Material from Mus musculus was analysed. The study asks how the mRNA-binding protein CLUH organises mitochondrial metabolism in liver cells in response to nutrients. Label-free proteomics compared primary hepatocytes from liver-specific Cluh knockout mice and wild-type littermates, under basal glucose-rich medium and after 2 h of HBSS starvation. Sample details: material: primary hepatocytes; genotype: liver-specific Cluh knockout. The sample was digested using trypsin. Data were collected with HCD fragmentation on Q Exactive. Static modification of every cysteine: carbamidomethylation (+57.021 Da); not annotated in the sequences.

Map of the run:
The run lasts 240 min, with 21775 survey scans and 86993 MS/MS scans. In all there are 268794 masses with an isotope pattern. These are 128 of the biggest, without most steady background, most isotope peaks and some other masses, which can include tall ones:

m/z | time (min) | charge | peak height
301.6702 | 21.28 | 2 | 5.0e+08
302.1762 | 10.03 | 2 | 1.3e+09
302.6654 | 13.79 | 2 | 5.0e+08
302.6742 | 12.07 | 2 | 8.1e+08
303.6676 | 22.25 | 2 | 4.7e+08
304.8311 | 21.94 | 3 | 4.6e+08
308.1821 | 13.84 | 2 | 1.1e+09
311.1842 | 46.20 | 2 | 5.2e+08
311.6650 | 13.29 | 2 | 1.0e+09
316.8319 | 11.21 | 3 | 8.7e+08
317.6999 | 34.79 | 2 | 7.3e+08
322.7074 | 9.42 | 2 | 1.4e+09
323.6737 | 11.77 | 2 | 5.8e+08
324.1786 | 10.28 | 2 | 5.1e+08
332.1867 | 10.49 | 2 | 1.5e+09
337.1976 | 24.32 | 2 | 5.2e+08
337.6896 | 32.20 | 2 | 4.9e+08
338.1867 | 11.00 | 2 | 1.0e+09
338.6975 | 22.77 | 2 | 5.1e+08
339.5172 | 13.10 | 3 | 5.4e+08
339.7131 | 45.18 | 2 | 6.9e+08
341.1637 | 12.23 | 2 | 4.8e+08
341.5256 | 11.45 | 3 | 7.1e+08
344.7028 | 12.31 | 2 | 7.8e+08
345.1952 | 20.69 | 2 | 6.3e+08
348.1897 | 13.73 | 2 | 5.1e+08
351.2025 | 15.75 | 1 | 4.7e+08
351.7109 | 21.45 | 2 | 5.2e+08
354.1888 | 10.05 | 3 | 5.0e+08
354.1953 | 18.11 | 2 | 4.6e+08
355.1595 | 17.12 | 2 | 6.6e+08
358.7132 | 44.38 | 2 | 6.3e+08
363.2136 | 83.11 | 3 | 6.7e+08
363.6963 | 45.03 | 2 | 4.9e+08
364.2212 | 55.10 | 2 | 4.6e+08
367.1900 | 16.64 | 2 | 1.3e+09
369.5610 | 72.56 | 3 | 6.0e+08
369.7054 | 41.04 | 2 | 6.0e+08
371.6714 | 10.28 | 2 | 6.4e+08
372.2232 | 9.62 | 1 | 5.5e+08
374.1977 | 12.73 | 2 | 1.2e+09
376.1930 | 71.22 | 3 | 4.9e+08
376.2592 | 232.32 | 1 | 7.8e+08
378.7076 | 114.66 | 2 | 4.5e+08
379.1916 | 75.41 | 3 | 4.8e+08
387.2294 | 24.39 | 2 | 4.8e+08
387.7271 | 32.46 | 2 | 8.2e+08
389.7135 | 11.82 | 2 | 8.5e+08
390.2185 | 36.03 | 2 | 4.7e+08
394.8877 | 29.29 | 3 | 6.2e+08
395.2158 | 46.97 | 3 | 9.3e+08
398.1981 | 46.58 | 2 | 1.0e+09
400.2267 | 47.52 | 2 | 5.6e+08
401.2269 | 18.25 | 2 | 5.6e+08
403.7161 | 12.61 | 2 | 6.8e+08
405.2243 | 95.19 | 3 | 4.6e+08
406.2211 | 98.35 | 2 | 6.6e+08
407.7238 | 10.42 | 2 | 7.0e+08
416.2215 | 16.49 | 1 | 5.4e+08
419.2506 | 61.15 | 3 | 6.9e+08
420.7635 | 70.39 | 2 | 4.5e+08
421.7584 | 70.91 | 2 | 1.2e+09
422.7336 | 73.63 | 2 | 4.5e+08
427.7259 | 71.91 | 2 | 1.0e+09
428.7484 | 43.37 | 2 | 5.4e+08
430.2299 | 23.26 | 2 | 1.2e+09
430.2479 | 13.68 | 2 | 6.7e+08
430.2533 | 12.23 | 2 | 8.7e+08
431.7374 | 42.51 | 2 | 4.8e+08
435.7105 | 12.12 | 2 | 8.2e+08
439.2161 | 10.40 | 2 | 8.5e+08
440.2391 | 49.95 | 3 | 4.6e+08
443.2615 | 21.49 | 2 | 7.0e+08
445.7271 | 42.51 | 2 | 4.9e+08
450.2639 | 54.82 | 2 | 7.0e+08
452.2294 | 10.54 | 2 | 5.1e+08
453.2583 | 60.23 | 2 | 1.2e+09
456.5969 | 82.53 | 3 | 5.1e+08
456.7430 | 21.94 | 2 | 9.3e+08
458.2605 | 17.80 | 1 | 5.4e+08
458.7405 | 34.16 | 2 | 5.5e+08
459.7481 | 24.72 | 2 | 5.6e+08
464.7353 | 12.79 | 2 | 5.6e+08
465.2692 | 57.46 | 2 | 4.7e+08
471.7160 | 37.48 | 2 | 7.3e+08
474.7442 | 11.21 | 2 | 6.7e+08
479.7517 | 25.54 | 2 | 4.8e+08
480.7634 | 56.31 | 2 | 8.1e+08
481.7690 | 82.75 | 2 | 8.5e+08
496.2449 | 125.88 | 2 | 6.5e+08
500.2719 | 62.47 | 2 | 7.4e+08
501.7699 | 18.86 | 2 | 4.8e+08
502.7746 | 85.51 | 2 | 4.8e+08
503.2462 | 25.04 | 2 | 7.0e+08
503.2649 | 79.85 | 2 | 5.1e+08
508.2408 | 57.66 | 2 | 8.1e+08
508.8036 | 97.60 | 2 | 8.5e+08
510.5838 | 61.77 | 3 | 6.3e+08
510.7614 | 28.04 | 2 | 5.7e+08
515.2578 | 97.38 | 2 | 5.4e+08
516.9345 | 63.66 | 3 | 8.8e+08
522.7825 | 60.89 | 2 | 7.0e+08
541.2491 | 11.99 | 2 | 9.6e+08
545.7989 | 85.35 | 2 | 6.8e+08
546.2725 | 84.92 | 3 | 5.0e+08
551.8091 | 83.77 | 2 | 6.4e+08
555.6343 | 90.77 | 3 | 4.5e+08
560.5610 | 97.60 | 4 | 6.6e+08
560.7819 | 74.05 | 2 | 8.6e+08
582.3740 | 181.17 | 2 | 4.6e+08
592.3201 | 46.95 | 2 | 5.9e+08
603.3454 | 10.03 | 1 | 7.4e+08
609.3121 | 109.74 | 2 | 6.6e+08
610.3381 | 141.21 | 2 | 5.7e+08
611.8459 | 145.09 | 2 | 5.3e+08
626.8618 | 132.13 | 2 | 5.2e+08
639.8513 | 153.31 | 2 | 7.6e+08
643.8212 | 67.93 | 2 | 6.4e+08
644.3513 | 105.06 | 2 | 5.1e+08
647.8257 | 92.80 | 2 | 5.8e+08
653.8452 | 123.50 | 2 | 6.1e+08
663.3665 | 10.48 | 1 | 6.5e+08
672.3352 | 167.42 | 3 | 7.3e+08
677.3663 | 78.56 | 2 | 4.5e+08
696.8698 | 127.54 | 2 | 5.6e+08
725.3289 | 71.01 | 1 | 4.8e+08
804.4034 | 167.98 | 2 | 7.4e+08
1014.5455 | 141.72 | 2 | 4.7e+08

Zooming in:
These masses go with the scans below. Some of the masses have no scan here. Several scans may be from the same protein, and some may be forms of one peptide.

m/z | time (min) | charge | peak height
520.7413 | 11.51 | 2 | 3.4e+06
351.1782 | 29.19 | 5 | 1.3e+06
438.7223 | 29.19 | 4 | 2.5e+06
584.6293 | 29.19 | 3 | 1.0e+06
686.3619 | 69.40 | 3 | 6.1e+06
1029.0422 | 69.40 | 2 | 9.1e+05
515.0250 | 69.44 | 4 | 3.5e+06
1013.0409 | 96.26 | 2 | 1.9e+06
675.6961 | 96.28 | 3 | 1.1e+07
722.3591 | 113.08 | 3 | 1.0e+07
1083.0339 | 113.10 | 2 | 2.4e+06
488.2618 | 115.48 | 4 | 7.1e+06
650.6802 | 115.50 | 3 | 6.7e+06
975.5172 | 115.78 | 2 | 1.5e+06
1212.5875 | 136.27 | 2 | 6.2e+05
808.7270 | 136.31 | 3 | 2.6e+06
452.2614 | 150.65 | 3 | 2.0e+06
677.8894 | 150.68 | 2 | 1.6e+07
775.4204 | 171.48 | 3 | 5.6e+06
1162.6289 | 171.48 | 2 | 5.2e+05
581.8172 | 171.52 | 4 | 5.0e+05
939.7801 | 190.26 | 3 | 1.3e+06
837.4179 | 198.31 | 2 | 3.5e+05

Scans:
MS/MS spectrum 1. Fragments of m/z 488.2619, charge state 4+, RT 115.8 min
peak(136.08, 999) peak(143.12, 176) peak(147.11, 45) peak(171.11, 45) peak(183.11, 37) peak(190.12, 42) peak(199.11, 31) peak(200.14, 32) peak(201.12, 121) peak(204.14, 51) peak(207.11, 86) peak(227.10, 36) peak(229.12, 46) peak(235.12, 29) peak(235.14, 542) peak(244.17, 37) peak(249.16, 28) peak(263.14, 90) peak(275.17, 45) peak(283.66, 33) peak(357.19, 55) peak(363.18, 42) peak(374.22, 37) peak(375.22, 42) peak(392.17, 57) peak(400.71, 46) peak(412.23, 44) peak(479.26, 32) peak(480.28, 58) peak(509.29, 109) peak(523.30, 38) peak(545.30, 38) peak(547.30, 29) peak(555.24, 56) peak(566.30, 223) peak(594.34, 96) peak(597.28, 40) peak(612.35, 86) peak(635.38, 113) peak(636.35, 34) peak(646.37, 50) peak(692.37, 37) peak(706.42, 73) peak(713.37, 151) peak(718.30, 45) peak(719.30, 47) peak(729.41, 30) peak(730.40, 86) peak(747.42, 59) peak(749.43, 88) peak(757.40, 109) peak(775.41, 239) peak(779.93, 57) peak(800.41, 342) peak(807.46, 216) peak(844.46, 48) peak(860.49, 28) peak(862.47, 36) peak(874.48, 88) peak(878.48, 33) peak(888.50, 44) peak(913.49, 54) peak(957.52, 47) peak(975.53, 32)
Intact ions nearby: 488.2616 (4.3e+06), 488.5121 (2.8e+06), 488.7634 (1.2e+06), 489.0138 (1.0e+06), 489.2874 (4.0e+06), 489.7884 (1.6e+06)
Identified fragments: {"y1": 147.11, "y2": 204.14, "y3": 275.17, "y4": 412.23, "y5": 509.29, "y6": 566.30, "y6++": 283.66, "y7": 713.37, "y7++": 357.19, "y8": 800.41, "y8++": 400.71, "y9": 913.49, "y14++": 730.40, "y15++": 779.93, "y16++": 844.46, "b2": 263.14, "b8": 874.48, "a2": 235.14, "VA-CO internal": 143.12, "VA internal": 171.11, "IS-H2O internal": 183.11, "IS internal": 201.12, "VE internal": 229.12, "PH internal": 235.12, "GPHA internal": 363.18, "imm(Y)": 136.08}
Peptide: YVEVGRVAYISFGPHAGK - 0.99

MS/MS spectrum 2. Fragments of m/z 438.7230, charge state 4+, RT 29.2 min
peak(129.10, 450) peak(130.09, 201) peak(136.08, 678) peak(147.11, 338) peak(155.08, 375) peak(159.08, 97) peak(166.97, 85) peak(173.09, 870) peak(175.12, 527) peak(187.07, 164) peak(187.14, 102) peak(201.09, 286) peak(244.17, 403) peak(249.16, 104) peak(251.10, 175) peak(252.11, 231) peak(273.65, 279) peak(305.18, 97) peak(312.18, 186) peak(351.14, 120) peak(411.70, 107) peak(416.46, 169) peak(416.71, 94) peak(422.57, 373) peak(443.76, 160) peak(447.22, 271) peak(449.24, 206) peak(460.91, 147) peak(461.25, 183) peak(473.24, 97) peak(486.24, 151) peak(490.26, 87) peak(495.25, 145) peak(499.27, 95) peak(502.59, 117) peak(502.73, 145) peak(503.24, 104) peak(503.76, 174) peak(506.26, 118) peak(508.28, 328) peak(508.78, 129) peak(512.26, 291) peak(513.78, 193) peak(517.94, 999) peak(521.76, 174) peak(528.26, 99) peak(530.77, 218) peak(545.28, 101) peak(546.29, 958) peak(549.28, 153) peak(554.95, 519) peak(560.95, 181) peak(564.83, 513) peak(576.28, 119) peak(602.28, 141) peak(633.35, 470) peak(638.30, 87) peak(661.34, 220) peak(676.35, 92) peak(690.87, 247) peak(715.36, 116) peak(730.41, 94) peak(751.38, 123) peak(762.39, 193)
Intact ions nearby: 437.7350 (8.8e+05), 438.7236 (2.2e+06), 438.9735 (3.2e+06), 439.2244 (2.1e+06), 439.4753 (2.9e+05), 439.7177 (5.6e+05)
Identified fragments: {"y1": 175.12, "y2": 312.18, "y3": 449.24, "y4": 546.29, "y4++": 273.65, "y6": 730.41, "y7++": 443.76, "y8++": 508.28, "y9++": 564.83, "y10++": 633.35, "y10+++": 422.57, "y11++": 690.87, "y11+++": 460.91, "y13+++": 517.94, "y14+++": 560.95, "b2": 201.09, "y8-H2O++": 499.27, "b9-H2O++": 502.73, "a2": 173.09, "EG-CO internal": 159.08, "EG internal": 187.07, "y11+++ M+1": 461.25}
Peptide: AEGNDHIERALPHHR - 0.99

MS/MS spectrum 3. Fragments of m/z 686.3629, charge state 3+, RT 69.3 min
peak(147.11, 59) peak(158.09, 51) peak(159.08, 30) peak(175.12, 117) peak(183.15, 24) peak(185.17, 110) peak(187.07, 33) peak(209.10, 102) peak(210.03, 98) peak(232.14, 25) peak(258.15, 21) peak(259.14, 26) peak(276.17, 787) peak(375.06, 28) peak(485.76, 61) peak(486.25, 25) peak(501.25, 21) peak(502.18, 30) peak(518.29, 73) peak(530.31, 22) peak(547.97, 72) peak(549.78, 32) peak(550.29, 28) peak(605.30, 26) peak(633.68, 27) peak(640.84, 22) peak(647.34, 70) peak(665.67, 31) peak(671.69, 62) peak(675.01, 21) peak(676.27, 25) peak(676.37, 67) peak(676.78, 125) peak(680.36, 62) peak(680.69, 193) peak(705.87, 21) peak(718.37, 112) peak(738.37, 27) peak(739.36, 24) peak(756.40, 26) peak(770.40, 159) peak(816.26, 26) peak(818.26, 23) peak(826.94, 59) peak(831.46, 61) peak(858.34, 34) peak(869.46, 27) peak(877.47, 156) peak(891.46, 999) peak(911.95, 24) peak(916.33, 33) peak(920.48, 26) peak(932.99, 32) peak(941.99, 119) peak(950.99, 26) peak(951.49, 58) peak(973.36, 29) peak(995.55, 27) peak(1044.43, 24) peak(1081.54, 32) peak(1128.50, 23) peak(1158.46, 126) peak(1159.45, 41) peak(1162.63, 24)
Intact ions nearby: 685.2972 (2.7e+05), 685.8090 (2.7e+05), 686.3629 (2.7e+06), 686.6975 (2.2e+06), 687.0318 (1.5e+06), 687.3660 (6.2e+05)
Identified fragments: {"y1": 175.12, "y2": 276.17, "y4": 518.29, "y5": 647.34, "y6": 718.37, "y7": 831.46, "y15+++": 633.68, "b2": 159.08, "b8++": 485.76, "b9++": 549.78, "b13++": 770.40, "b14++": 826.94, "b15++": 891.46, "b16++": 941.99, "y1-NH3": 158.09, "y12-NH3++": 756.40, "y14-NH3++": 877.47, "b9-NH3": 1081.54, "b10-NH3++": 605.30, "b16-H2O++": 932.99, "a3": 259.14, "parent-H2O+++": 680.36, "parent-NH3+++": 680.69}
Peptide: SAQELRREQQLAEIETR - 0.99

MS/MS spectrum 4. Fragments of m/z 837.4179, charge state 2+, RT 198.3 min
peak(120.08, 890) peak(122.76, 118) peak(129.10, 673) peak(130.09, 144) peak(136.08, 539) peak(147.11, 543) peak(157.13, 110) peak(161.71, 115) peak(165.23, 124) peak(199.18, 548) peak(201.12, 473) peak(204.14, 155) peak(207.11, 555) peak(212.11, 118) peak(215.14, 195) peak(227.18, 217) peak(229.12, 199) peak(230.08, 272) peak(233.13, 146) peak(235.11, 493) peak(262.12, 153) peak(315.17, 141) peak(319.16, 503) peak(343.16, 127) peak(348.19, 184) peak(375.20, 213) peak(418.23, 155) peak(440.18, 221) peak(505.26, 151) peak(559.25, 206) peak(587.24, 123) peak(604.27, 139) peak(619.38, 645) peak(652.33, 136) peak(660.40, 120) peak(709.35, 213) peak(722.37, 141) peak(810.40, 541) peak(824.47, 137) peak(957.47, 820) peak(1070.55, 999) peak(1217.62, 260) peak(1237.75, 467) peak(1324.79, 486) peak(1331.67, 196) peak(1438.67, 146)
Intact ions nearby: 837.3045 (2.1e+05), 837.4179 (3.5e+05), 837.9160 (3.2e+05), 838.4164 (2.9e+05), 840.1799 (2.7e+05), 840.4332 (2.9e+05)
Identified fragments: {"y1": 147.11, "y2": 204.14, "y3": 319.16, "y4": 418.23, "y5": 505.26, "y6": 652.33, "y7": 709.35, "y8": 810.40, "y9": 957.47, "y10": 1070.55, "y11": 1217.62, "y12": 1331.67, "b3": 230.08, "b4": 343.16, "b6": 604.27, "y1-H2O": 129.10, "y1-NH3": 130.09, "b5-NH3": 440.18, "b6-NH3": 587.24, "a4": 315.17, "DI-CO internal": 201.12, "FS-CO internal": 207.11, "DI internal": 229.12, "FS internal": 235.11, "NF internal": 262.12, "INF internal": 375.20, "imm(F)": 120.08}
Peptide: GGDINFLFTGFSVN(+0.98)GK - 0.90

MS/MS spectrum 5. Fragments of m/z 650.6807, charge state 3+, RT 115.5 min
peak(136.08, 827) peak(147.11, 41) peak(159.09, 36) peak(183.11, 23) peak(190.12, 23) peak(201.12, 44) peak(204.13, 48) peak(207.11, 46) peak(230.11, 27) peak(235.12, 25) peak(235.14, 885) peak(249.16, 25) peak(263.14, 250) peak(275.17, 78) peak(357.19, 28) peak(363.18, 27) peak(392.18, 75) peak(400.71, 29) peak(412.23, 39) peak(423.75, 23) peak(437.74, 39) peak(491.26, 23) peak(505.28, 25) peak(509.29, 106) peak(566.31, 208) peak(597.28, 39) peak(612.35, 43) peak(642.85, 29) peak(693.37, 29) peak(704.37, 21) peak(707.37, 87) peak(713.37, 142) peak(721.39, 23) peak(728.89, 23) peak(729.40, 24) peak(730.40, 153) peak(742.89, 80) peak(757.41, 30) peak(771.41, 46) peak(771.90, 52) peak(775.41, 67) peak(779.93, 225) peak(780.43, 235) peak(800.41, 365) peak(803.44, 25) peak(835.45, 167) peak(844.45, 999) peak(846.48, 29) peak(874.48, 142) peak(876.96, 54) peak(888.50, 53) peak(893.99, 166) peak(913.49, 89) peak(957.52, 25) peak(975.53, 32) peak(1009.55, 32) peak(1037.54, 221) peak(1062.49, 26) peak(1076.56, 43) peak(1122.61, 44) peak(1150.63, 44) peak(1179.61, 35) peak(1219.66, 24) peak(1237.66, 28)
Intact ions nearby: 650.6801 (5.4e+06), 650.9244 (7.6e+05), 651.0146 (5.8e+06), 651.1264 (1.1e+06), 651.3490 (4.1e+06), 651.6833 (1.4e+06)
Same neutral mass as scan 1, at another charge and at about the same time. Shared peaks include that scan's y7, y7++, y8, y8++, y9, y14++, y15++ and y16++.
Identified fragments: {"y1": 147.11, "y2": 204.13, "y3": 275.17, "y4": 412.23, "y5": 509.29, "y6": 566.31, "y7": 713.37, "y7++": 357.19, "y8": 800.41, "y8++": 400.71, "y9": 913.49, "y10": 1076.56, "y14++": 730.40, "y15++": 779.93, "y16++": 844.45, "y17++": 893.99, "b2": 263.14, "b3": 392.18, "b7": 803.44, "b8": 874.48, "b8++": 437.74, "b9": 1037.54, "b10": 1150.63, "b11": 1237.66, "y13-NH3++": 693.37, "y14-H2O++": 721.39, "y15-NH3++": 771.41, "y16-H2O++": 835.45, "b11-H2O": 1219.66, "a2": 235.14, "a8": 846.48, "a9": 1009.55, "IS-H2O internal": 183.11, "IS internal": 201.12, "GPHA internal": 363.18, "imm(Y)": 136.08, "y15++ M+1": 780.43}
Peptide: YVEVGRVAYISFGPHAGK - 0.99

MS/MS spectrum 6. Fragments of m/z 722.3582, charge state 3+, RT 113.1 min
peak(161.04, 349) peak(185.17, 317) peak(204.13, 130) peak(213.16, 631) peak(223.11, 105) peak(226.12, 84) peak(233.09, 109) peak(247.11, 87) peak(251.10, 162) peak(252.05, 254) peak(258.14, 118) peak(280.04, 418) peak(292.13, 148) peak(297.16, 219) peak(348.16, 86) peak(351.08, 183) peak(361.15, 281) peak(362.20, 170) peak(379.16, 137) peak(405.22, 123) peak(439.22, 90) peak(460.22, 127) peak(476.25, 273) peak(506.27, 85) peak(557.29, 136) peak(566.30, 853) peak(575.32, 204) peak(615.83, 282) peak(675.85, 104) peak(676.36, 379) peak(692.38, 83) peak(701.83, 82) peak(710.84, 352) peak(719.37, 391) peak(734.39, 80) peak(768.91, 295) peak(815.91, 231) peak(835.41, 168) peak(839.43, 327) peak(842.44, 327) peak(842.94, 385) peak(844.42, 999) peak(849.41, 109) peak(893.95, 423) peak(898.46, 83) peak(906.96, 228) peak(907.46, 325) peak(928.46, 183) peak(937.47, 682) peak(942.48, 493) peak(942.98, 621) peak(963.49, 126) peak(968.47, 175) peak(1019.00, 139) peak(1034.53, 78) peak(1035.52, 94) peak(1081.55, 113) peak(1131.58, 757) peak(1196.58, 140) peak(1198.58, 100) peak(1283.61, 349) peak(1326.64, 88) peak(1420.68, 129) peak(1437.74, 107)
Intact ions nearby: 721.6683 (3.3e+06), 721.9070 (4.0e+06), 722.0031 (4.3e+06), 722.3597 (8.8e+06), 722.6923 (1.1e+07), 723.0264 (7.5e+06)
Identified fragments: {"y3": 362.20, "y4": 476.25, "y5": 575.32, "y6": 676.36, "y7": 839.43, "y8": 968.47, "y9": 1081.55, "y10": 1196.58, "y11": 1283.61, "y12": 1420.68, "y12++": 710.84, "y14++": 815.91, "y15++": 844.42, "y16++": 893.95, "y17++": 937.47, "y18++": 1019.00, "b3": 292.13, "b4": 379.16, "b13": 1326.64, "y2-NH3": 258.14, "y12-H2O++": 701.83, "y15-H2O++": 835.41, "y17-H2O++": 928.46, "b4-H2O": 361.15, "b5-H2O": 460.22, "YS-CO internal": 223.11, "YS-H2O internal": 233.09, "YS internal": 251.10, "GPLH internal": 405.22}
Peptide: GAYSVGPLHSDLEYTVNSQK - 0.99

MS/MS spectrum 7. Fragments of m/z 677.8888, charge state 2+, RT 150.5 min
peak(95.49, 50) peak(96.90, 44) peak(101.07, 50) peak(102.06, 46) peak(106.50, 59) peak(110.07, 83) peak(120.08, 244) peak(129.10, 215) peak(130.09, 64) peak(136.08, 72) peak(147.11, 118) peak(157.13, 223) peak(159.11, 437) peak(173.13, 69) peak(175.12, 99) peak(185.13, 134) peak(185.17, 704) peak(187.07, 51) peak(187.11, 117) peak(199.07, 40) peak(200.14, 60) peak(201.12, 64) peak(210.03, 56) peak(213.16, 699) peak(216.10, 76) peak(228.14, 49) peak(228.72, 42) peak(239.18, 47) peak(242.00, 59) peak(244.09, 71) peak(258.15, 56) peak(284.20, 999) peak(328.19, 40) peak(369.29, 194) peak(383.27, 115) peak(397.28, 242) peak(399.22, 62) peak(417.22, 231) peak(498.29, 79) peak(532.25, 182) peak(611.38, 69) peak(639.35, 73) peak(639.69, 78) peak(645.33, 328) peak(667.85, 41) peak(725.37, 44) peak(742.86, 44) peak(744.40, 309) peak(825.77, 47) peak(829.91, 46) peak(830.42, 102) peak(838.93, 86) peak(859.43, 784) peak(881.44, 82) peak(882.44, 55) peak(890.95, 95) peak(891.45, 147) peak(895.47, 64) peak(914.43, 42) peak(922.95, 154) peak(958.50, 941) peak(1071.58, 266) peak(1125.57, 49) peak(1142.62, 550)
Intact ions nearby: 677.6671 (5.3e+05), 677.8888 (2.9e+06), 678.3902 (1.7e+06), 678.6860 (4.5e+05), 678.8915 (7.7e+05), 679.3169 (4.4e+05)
Identified fragments: {"y1": 175.12, "y3": 417.22, "y4": 532.25, "y5": 645.33, "y6": 744.40, "y7": 859.43, "y8": 958.50, "y9": 1071.58, "y10": 1142.62, "b2": 213.16, "b3": 284.20, "b4": 397.28, "b6": 611.38, "a2": 185.17, "a4": 369.29, "AI-CO internal": 157.13, "AI internal": 185.13, "DQ-CO internal": 216.10, "DQ internal": 244.09, "IVD internal": 328.19, "VAIV internal": 383.27, "AIVD internal": 399.22, "imm(Q)": 101.07}
Peptide: LVAIVDVIDQNR - 0.99

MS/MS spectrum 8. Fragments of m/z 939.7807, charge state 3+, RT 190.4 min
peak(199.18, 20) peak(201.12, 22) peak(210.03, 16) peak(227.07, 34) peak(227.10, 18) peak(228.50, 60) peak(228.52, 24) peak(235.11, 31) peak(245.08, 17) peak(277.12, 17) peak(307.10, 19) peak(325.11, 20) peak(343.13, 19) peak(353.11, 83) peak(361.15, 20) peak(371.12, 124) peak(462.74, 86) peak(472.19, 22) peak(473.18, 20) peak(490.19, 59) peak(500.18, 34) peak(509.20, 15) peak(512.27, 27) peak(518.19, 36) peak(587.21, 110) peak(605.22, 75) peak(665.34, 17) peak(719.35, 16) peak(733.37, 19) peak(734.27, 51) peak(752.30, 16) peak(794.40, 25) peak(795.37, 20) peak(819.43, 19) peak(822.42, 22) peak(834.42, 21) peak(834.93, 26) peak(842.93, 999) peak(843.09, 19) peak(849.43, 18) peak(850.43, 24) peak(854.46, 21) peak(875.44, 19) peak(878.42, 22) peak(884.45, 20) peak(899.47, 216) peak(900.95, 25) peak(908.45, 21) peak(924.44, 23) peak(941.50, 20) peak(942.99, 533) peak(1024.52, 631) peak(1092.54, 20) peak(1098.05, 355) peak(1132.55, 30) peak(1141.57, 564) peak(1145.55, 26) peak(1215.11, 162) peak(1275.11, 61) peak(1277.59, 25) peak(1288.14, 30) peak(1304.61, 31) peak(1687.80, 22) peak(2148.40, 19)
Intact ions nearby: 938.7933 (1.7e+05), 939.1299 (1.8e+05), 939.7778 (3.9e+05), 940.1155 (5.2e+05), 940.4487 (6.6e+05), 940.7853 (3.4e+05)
Identified fragments: {"y7++": 462.74, "y8++": 512.27, "y14++": 794.40, "y15++": 842.93, "y16++": 899.47, "y17++": 942.99, "y18++": 1024.52, "y19++": 1098.05, "y20++": 1141.57, "y21++": 1215.11, "b2": 245.08, "y15-NH3++": 834.42, "b2-H2O": 227.07, "b4-H2O": 371.12, "b5-H2O": 518.19, "b6-H2O": 605.22, "b7-H2O": 752.30, "SL internal": 201.12, "SF internal": 235.11, "y15-NH3++ M+1": 834.93}
Peptide: EDGSFSFYSLPSGGYTVVPFYRGER - 0.90

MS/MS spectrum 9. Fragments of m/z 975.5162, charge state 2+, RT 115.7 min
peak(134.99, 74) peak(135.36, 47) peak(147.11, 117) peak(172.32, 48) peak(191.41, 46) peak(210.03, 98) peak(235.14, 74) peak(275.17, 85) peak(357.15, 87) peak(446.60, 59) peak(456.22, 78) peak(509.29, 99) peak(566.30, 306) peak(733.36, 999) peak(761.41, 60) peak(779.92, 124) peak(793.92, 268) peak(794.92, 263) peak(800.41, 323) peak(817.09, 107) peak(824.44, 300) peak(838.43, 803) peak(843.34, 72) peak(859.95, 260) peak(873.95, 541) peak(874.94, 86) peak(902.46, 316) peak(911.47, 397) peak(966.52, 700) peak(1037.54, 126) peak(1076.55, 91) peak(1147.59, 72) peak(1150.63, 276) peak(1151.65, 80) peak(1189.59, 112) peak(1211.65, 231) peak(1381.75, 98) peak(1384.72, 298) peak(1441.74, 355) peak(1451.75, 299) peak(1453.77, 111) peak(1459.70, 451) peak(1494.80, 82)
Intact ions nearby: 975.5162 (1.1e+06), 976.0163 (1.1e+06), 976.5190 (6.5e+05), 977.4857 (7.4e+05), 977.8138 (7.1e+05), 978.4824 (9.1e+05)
Same neutral mass as scan 1, in a different charge state and at about the same time. Shared peaks include that scan's y1, y3, y5, y6, y8 and y15++.
Identified fragments: {"y1": 147.11, "y3": 275.17, "y5": 509.29, "y6": 566.30, "y8": 800.41, "y10": 1076.55, "y11": 1147.59, "y15++": 779.92, "b9": 1037.54, "b10": 1150.63, "b12": 1384.72, "b13": 1441.74, "b15++": 838.43, "b16++": 873.95, "b17++": 902.46, "a2": 235.14, "parent-H2O++": 966.52}
Peptide: YVEVGRVAYISFGPHAGK - 0.99

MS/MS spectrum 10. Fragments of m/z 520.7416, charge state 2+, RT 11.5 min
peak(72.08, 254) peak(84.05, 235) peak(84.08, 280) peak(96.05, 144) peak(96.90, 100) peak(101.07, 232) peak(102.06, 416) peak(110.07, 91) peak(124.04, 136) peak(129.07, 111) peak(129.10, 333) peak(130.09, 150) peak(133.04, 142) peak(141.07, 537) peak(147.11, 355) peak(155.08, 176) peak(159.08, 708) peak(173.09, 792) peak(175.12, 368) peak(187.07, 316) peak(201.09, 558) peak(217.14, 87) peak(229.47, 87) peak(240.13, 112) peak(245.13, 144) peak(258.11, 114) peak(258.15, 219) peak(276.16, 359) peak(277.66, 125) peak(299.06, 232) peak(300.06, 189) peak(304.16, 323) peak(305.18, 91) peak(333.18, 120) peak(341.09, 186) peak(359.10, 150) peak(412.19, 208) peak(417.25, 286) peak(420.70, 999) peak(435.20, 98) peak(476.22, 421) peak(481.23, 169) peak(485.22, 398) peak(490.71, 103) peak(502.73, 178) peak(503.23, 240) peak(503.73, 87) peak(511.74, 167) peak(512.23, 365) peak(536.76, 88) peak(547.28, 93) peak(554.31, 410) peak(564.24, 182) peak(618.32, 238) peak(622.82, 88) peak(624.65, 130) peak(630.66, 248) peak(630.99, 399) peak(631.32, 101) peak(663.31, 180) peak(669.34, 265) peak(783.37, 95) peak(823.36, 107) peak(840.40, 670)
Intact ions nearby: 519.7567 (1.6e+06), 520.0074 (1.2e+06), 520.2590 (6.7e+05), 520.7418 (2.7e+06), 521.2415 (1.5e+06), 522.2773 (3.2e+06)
Against scan 2, this peptide measures about 711.39 Da lighter. Recurring here: scan 2's b2 and y1. Moved by the same mass, divided by the ion's charge: that scan's y10++ to 277.66 (y4++ here).
Identified fragments: {"y1": 175.12, "y2": 304.16, "y3": 417.25, "y4": 554.31, "y4++": 277.66, "y5": 669.34, "y6": 783.37, "y7": 840.40, "y7++": 420.70, "y8++": 485.22, "b2": 201.09, "b3": 258.11, "y7-NH3++": 412.19, "y8-H2O++": 476.22, "a2": 173.09, "parent-H2O++": 511.74, "parent-NH3++": 512.23, "EG-CO internal": 159.08, "EG internal": 187.07, "imm(E-H2O)": 84.05, "imm(E)": 102.06, "imm(H)": 110.07}
Peptide: AEGNDHIER - 0.99

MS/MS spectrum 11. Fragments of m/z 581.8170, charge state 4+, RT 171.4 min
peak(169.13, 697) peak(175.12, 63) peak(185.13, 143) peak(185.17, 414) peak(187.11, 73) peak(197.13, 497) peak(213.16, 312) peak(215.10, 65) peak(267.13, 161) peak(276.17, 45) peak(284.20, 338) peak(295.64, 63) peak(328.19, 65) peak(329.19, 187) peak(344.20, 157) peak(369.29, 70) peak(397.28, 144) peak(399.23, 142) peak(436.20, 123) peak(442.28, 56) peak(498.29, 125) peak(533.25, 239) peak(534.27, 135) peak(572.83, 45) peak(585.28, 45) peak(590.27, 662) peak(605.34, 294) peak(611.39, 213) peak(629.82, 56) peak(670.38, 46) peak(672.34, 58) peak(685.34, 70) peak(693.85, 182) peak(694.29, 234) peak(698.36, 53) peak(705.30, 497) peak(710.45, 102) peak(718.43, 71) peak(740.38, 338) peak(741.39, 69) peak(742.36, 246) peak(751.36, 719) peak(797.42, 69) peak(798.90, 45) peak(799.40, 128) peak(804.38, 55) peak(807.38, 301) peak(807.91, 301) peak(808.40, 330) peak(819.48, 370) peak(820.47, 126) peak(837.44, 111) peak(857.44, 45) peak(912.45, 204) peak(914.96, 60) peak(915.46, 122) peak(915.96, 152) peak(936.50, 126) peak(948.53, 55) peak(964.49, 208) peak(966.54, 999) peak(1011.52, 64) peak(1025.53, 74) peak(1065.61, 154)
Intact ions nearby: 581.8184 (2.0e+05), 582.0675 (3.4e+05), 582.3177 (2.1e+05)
Relative to scan 7, this peptide measures about 969.48 Da heavier. Recurring here: scan 7's b2, b3, b4, b6 and y1.
Identified fragments: {"y1": 175.12, "y2": 276.17, "y3": 436.20, "y4": 533.25, "y4++": 267.13, "y5": 590.27, "y5++": 295.64, "y6": 705.30, "y7": 804.38, "y11++": 629.82, "y12++": 693.85, "y13++": 751.36, "y14++": 807.91, "y15++": 857.44, "y16++": 914.96, "y17++": 964.49, "b2": 213.16, "b3": 284.20, "b4": 397.28, "b6": 611.39, "b7": 710.45, "y12-NH3++": 685.34, "y13-H2O++": 742.36, "y14-H2O++": 798.90, "y14-NH3++": 799.40, "a2": 185.17, "a4": 369.29, "AI internal": 185.13, "VD-CO internal": 187.11, "VD internal": 215.10, "IVD internal": 328.19, "AIVD internal": 399.23, "y16++ M+1": 915.46, "y16++ M+2": 915.96}
Peptide: LVAIVDVIDQNRALVDGPCTR - 0.99

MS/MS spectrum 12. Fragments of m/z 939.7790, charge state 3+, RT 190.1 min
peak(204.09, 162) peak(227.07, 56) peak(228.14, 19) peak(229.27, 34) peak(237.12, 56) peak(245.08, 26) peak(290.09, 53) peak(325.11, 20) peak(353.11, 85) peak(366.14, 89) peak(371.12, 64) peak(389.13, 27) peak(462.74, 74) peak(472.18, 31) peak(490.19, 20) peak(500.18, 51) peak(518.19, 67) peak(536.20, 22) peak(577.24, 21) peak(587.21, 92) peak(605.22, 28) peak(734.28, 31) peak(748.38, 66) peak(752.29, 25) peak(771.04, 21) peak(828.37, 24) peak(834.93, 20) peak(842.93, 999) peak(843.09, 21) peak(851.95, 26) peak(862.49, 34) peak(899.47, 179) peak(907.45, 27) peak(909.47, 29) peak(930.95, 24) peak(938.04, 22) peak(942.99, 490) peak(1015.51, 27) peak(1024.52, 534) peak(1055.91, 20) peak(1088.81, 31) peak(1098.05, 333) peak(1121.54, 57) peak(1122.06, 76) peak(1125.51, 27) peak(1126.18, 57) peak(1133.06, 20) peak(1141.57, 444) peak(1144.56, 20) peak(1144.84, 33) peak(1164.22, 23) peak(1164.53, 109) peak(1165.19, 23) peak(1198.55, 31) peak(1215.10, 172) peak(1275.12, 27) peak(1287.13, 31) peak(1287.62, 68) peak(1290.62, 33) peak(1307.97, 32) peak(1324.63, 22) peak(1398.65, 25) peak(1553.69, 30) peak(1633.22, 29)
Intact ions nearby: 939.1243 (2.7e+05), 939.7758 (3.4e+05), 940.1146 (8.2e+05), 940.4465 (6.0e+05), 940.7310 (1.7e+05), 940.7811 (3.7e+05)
The same precursor as scan 8 and at about the same time. The peaks in common include that scan's y7++, y15++, y16++, y17++, y18++, y19++, y20++ and y21++.
Identified fragments: {"y7++": 462.74, "y15++": 842.93, "y16++": 899.47, "y17++": 942.99, "y18++": 1024.52, "y19++": 1098.05, "y20++": 1141.57, "y21++": 1215.10, "y23++": 1287.13, "b2": 245.08, "b4": 389.13, "b5": 536.20, "y7-NH3": 907.45, "y18-H2O++": 1015.51, "y20-NH3++": 1133.06, "b2-H2O": 227.07, "b4-H2O": 371.12, "b5-H2O": 518.19, "b6-H2O": 605.22, "b7-H2O": 752.29, "y23++ M+1": 1287.62}
Peptide: EDGSFSFYSLPSGGYTVVPFYRGER - 0.90

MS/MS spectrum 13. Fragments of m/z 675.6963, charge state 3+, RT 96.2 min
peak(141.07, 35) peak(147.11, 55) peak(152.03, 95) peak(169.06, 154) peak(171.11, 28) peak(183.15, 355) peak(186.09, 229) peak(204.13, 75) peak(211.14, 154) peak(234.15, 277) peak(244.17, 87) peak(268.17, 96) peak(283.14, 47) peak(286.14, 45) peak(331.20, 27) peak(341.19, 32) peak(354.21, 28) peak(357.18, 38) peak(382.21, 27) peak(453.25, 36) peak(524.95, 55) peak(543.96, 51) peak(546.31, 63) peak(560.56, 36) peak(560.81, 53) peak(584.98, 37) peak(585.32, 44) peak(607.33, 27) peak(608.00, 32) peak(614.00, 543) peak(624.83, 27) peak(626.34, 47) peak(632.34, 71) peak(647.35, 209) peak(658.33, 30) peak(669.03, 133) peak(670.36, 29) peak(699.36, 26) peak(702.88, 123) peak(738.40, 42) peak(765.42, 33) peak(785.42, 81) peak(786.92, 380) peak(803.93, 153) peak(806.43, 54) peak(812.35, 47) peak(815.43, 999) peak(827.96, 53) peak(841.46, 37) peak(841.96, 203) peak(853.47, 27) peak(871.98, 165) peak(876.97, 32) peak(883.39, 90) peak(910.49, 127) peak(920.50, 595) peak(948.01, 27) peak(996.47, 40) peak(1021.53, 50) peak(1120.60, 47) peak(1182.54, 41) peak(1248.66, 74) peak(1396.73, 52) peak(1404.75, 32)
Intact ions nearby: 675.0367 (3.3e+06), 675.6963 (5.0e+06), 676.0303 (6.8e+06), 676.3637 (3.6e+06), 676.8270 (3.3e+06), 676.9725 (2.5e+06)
Identified fragments: {"y1": 147.11, "y2": 234.15, "y10": 1021.53, "y11": 1120.60, "y12": 1248.66, "y12++": 624.83, "y14": 1404.75, "y14++": 702.88, "y15++": 738.40, "y16++": 786.92, "y17++": 815.43, "y18++": 871.98, "y19++": 920.50, "y19+++": 614.00, "b2": 186.09, "b3": 283.14, "b5": 453.25, "y17-H2O++": 806.43, "b2-NH3": 169.06, "LG internal": 171.11, "PL-CO internal": 183.15, "PL internal": 211.14, "PLG internal": 268.17}
Peptide: GQPLGPAGVQVSLRSTGADSK - 0.99

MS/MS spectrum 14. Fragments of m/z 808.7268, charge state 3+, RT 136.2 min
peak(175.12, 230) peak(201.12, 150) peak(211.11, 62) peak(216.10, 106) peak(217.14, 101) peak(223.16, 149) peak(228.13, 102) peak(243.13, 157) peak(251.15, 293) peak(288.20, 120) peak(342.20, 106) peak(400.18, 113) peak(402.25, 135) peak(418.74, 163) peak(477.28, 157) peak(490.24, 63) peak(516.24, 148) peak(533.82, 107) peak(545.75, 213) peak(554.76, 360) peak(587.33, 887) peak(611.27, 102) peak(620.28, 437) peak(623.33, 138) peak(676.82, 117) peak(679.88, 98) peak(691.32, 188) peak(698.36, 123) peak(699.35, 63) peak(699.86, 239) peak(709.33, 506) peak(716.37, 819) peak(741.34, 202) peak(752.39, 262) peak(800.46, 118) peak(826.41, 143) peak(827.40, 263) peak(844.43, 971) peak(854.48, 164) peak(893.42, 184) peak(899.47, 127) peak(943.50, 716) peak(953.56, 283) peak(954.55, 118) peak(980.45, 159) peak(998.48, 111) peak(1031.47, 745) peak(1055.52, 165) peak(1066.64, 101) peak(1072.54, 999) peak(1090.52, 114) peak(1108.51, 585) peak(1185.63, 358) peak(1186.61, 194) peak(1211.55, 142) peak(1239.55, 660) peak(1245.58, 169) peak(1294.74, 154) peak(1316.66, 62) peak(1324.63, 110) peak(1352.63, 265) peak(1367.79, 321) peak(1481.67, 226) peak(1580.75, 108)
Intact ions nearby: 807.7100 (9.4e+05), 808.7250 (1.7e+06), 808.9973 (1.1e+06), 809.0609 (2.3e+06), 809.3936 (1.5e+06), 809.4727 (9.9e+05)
Identified fragments: {"y1": 175.12, "y2": 288.20, "y3": 402.25, "y5": 587.33, "y6": 716.37, "y7": 844.43, "y8": 943.50, "y9": 1072.54, "y10": 1185.63, "y11": 1316.66, "b5": 709.33, "b7": 893.42, "b8": 980.45, "b9": 1108.51, "b9++": 554.76, "b10": 1239.55, "b10++": 620.28, "b11": 1352.63, "b11++": 676.82, "b12": 1481.67, "b12++": 741.34, "b13": 1580.75, "y6-H2O": 698.36, "y7-H2O": 826.41, "y7-NH3": 827.40, "y9-NH3": 1055.52, "b5-H2O": 691.32, "b9-H2O++": 545.75, "b10-H2O++": 611.27, "a10": 1211.55, "a11": 1324.63, "SQ internal": 216.10, "VQ internal": 228.13, "IE internal": 243.13, "IEV internal": 342.20, "PSSQ internal": 400.18}
Peptide: EFRFEPSSQMIEVQEGQNLR - 0.99

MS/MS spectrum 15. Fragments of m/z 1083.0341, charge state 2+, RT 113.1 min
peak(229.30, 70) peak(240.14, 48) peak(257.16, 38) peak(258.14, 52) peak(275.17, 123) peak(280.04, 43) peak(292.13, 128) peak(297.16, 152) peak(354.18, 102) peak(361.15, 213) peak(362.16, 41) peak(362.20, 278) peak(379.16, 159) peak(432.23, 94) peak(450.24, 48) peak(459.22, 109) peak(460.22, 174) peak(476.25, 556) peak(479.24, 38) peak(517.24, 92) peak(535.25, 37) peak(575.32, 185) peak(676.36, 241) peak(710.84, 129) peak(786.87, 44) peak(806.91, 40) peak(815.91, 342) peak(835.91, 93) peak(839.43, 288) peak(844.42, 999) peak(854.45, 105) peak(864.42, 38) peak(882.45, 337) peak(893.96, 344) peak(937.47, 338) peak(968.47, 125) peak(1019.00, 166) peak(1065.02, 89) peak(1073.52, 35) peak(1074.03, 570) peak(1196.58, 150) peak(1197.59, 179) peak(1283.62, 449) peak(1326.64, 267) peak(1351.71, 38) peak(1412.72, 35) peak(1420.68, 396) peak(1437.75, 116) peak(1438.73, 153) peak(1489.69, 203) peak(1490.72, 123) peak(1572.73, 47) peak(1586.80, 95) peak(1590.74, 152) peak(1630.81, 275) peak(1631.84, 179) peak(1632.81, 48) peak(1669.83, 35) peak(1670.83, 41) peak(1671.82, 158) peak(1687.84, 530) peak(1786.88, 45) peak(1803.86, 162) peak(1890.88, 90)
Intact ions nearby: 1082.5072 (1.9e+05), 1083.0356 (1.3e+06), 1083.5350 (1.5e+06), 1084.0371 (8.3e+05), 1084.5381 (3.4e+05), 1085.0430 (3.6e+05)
The same neutral mass as scan 6, at another charge and at about the same time. Shared peaks include scan 6's y11, y12, y12++, y14++, y15++, y16++, y17++ and y18++.
Identified fragments: {"y2": 275.17, "y3": 362.20, "y4": 476.25, "y5": 575.32, "y6": 676.36, "y7": 839.43, "y8": 968.47, "y10": 1196.58, "y11": 1283.62, "y12": 1420.68, "y12++": 710.84, "y14": 1630.81, "y14++": 815.91, "y15": 1687.84, "y15++": 844.42, "y16": 1786.88, "y16++": 893.96, "y17++": 937.47, "y18++": 1019.00, "b3": 292.13, "b4": 379.16, "b6": 535.25, "b9": 882.45, "b12": 1197.59, "b13": 1326.64, "b14": 1489.69, "b15": 1590.74, "b17": 1803.86, "b18": 1890.88, "y2-H2O": 257.16, "y2-NH3": 258.14, "y4-NH3": 459.22, "y14-H2O++": 806.91, "y15-H2O": 1669.83, "y15-NH3++": 835.91, "b4-H2O": 361.15, "b5-H2O": 460.22, "b6-H2O": 517.24, "b15-H2O": 1572.73, "b15-H2O++": 786.87, "b16-H2O": 1671.82, "a9": 854.45, "parent-H2O++": 1074.03, "y15-H2O M+1": 1670.83}
Peptide: GAYSVGPLHSDLEYTVNSQK - 0.99

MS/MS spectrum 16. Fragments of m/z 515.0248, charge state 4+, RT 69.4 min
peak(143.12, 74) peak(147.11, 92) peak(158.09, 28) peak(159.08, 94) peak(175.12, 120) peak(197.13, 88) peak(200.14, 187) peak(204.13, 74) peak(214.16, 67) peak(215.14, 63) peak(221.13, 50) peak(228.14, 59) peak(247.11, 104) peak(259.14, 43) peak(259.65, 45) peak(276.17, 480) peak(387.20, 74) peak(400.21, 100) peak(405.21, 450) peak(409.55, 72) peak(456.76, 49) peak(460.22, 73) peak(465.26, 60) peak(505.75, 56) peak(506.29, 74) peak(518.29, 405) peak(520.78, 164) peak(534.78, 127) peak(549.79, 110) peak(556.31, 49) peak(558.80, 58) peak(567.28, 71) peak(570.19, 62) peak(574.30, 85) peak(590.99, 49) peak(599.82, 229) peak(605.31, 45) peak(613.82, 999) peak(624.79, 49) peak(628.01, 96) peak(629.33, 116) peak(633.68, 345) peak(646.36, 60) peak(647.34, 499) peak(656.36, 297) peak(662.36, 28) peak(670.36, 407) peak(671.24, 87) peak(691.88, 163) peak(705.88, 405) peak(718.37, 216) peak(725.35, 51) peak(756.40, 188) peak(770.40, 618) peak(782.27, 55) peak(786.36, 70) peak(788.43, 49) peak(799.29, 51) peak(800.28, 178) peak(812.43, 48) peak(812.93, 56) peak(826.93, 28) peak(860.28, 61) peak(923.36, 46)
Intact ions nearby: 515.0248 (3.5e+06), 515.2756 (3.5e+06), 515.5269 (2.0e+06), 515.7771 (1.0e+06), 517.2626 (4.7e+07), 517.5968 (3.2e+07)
The same neutral mass as scan 3, at another charge and at about the same time. Shared peaks include that scan's b13++, b14++, y1, y2, y4, y5, y6 and y15+++.
Identified fragments: {"y1": 175.12, "y2": 276.17, "y3": 405.21, "y4": 518.29, "y4++": 259.65, "y5": 647.34, "y6": 718.37, "y14+++": 590.99, "y15+++": 633.68, "b2": 159.08, "b9++": 549.79, "b10++": 613.82, "b10+++": 409.55, "b11++": 670.36, "b12++": 705.88, "b13++": 770.40, "b14++": 826.93, "y1-NH3": 158.09, "y3-H2O": 387.20, "y5-H2O": 629.33, "y12-NH3++": 756.40, "b10-NH3++": 605.31, "a3": 259.14}
Peptide: SAQELRREQQLAEIETR - 0.99

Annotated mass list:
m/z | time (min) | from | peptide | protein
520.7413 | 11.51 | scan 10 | AEGNDHIER | Nomo1
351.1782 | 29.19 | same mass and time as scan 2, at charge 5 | AEGNDHIERALPHHR | Nomo1
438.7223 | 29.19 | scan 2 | AEGNDHIERALPHHR | Nomo1
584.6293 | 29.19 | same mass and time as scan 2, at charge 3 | AEGNDHIERALPHHR | Nomo1
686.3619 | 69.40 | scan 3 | SAQELRREQQLAEIETR | Nomo1
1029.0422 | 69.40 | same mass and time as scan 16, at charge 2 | SAQELRREQQLAEIETR | Nomo1
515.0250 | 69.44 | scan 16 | SAQELRREQQLAEIETR | Nomo1
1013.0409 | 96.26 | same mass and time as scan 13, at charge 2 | GQPLGPAGVQVSLRSTGADSK | Nomo1
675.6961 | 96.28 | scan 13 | GQPLGPAGVQVSLRSTGADSK | Nomo1
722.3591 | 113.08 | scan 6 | GAYSVGPLHSDLEYTVNSQK | Nomo1
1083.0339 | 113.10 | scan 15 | GAYSVGPLHSDLEYTVNSQK | Nomo1
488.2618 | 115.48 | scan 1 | YVEVGRVAYISFGPHAGK | Rpl14
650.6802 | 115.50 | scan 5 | YVEVGRVAYISFGPHAGK | Rpl14
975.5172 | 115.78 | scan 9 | YVEVGRVAYISFGPHAGK | Rpl14
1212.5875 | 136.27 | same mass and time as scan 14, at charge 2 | EFRFEPSSQMIEVQEGQNLR | Nomo1
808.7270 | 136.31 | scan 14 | EFRFEPSSQMIEVQEGQNLR | Nomo1
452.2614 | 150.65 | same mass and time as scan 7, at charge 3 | LVAIVDVIDQNR | Rpl14
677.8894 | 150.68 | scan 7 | LVAIVDVIDQNR | Rpl14
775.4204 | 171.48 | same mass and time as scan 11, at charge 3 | LVAIVDVIDQNRALVDGPCTR | Rpl14
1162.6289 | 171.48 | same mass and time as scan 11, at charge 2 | LVAIVDVIDQNRALVDGPCTR | Rpl14
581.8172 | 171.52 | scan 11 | LVAIVDVIDQNRALVDGPCTR | Rpl14
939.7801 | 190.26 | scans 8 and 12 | EDGSFSFYSLPSGGYTVVPFYRGER | Nomo1
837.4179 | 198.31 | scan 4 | GGDINFLFTGFSVN(+0.98)GK | Nomo1

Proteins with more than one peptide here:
- Scans 1, 5, 7, 9 and 11: 3 peptides of Large ribosomal subunit protein eL14 (Rpl14, Q9CR57). These scans cover residues 6-44 of its 217 residues.
- Scans 2, 3, 4, 6, 8, 10, 12, 13, 14, 15 and 16: 8 peptides of BOS complex subunit NOMO1 (Nomo1, Q6GQT9). These scans cover residues 111-126, 131-151, 267-291, 693-709, 828-847, 924-943 and 1012-1026 of its 1214 residues.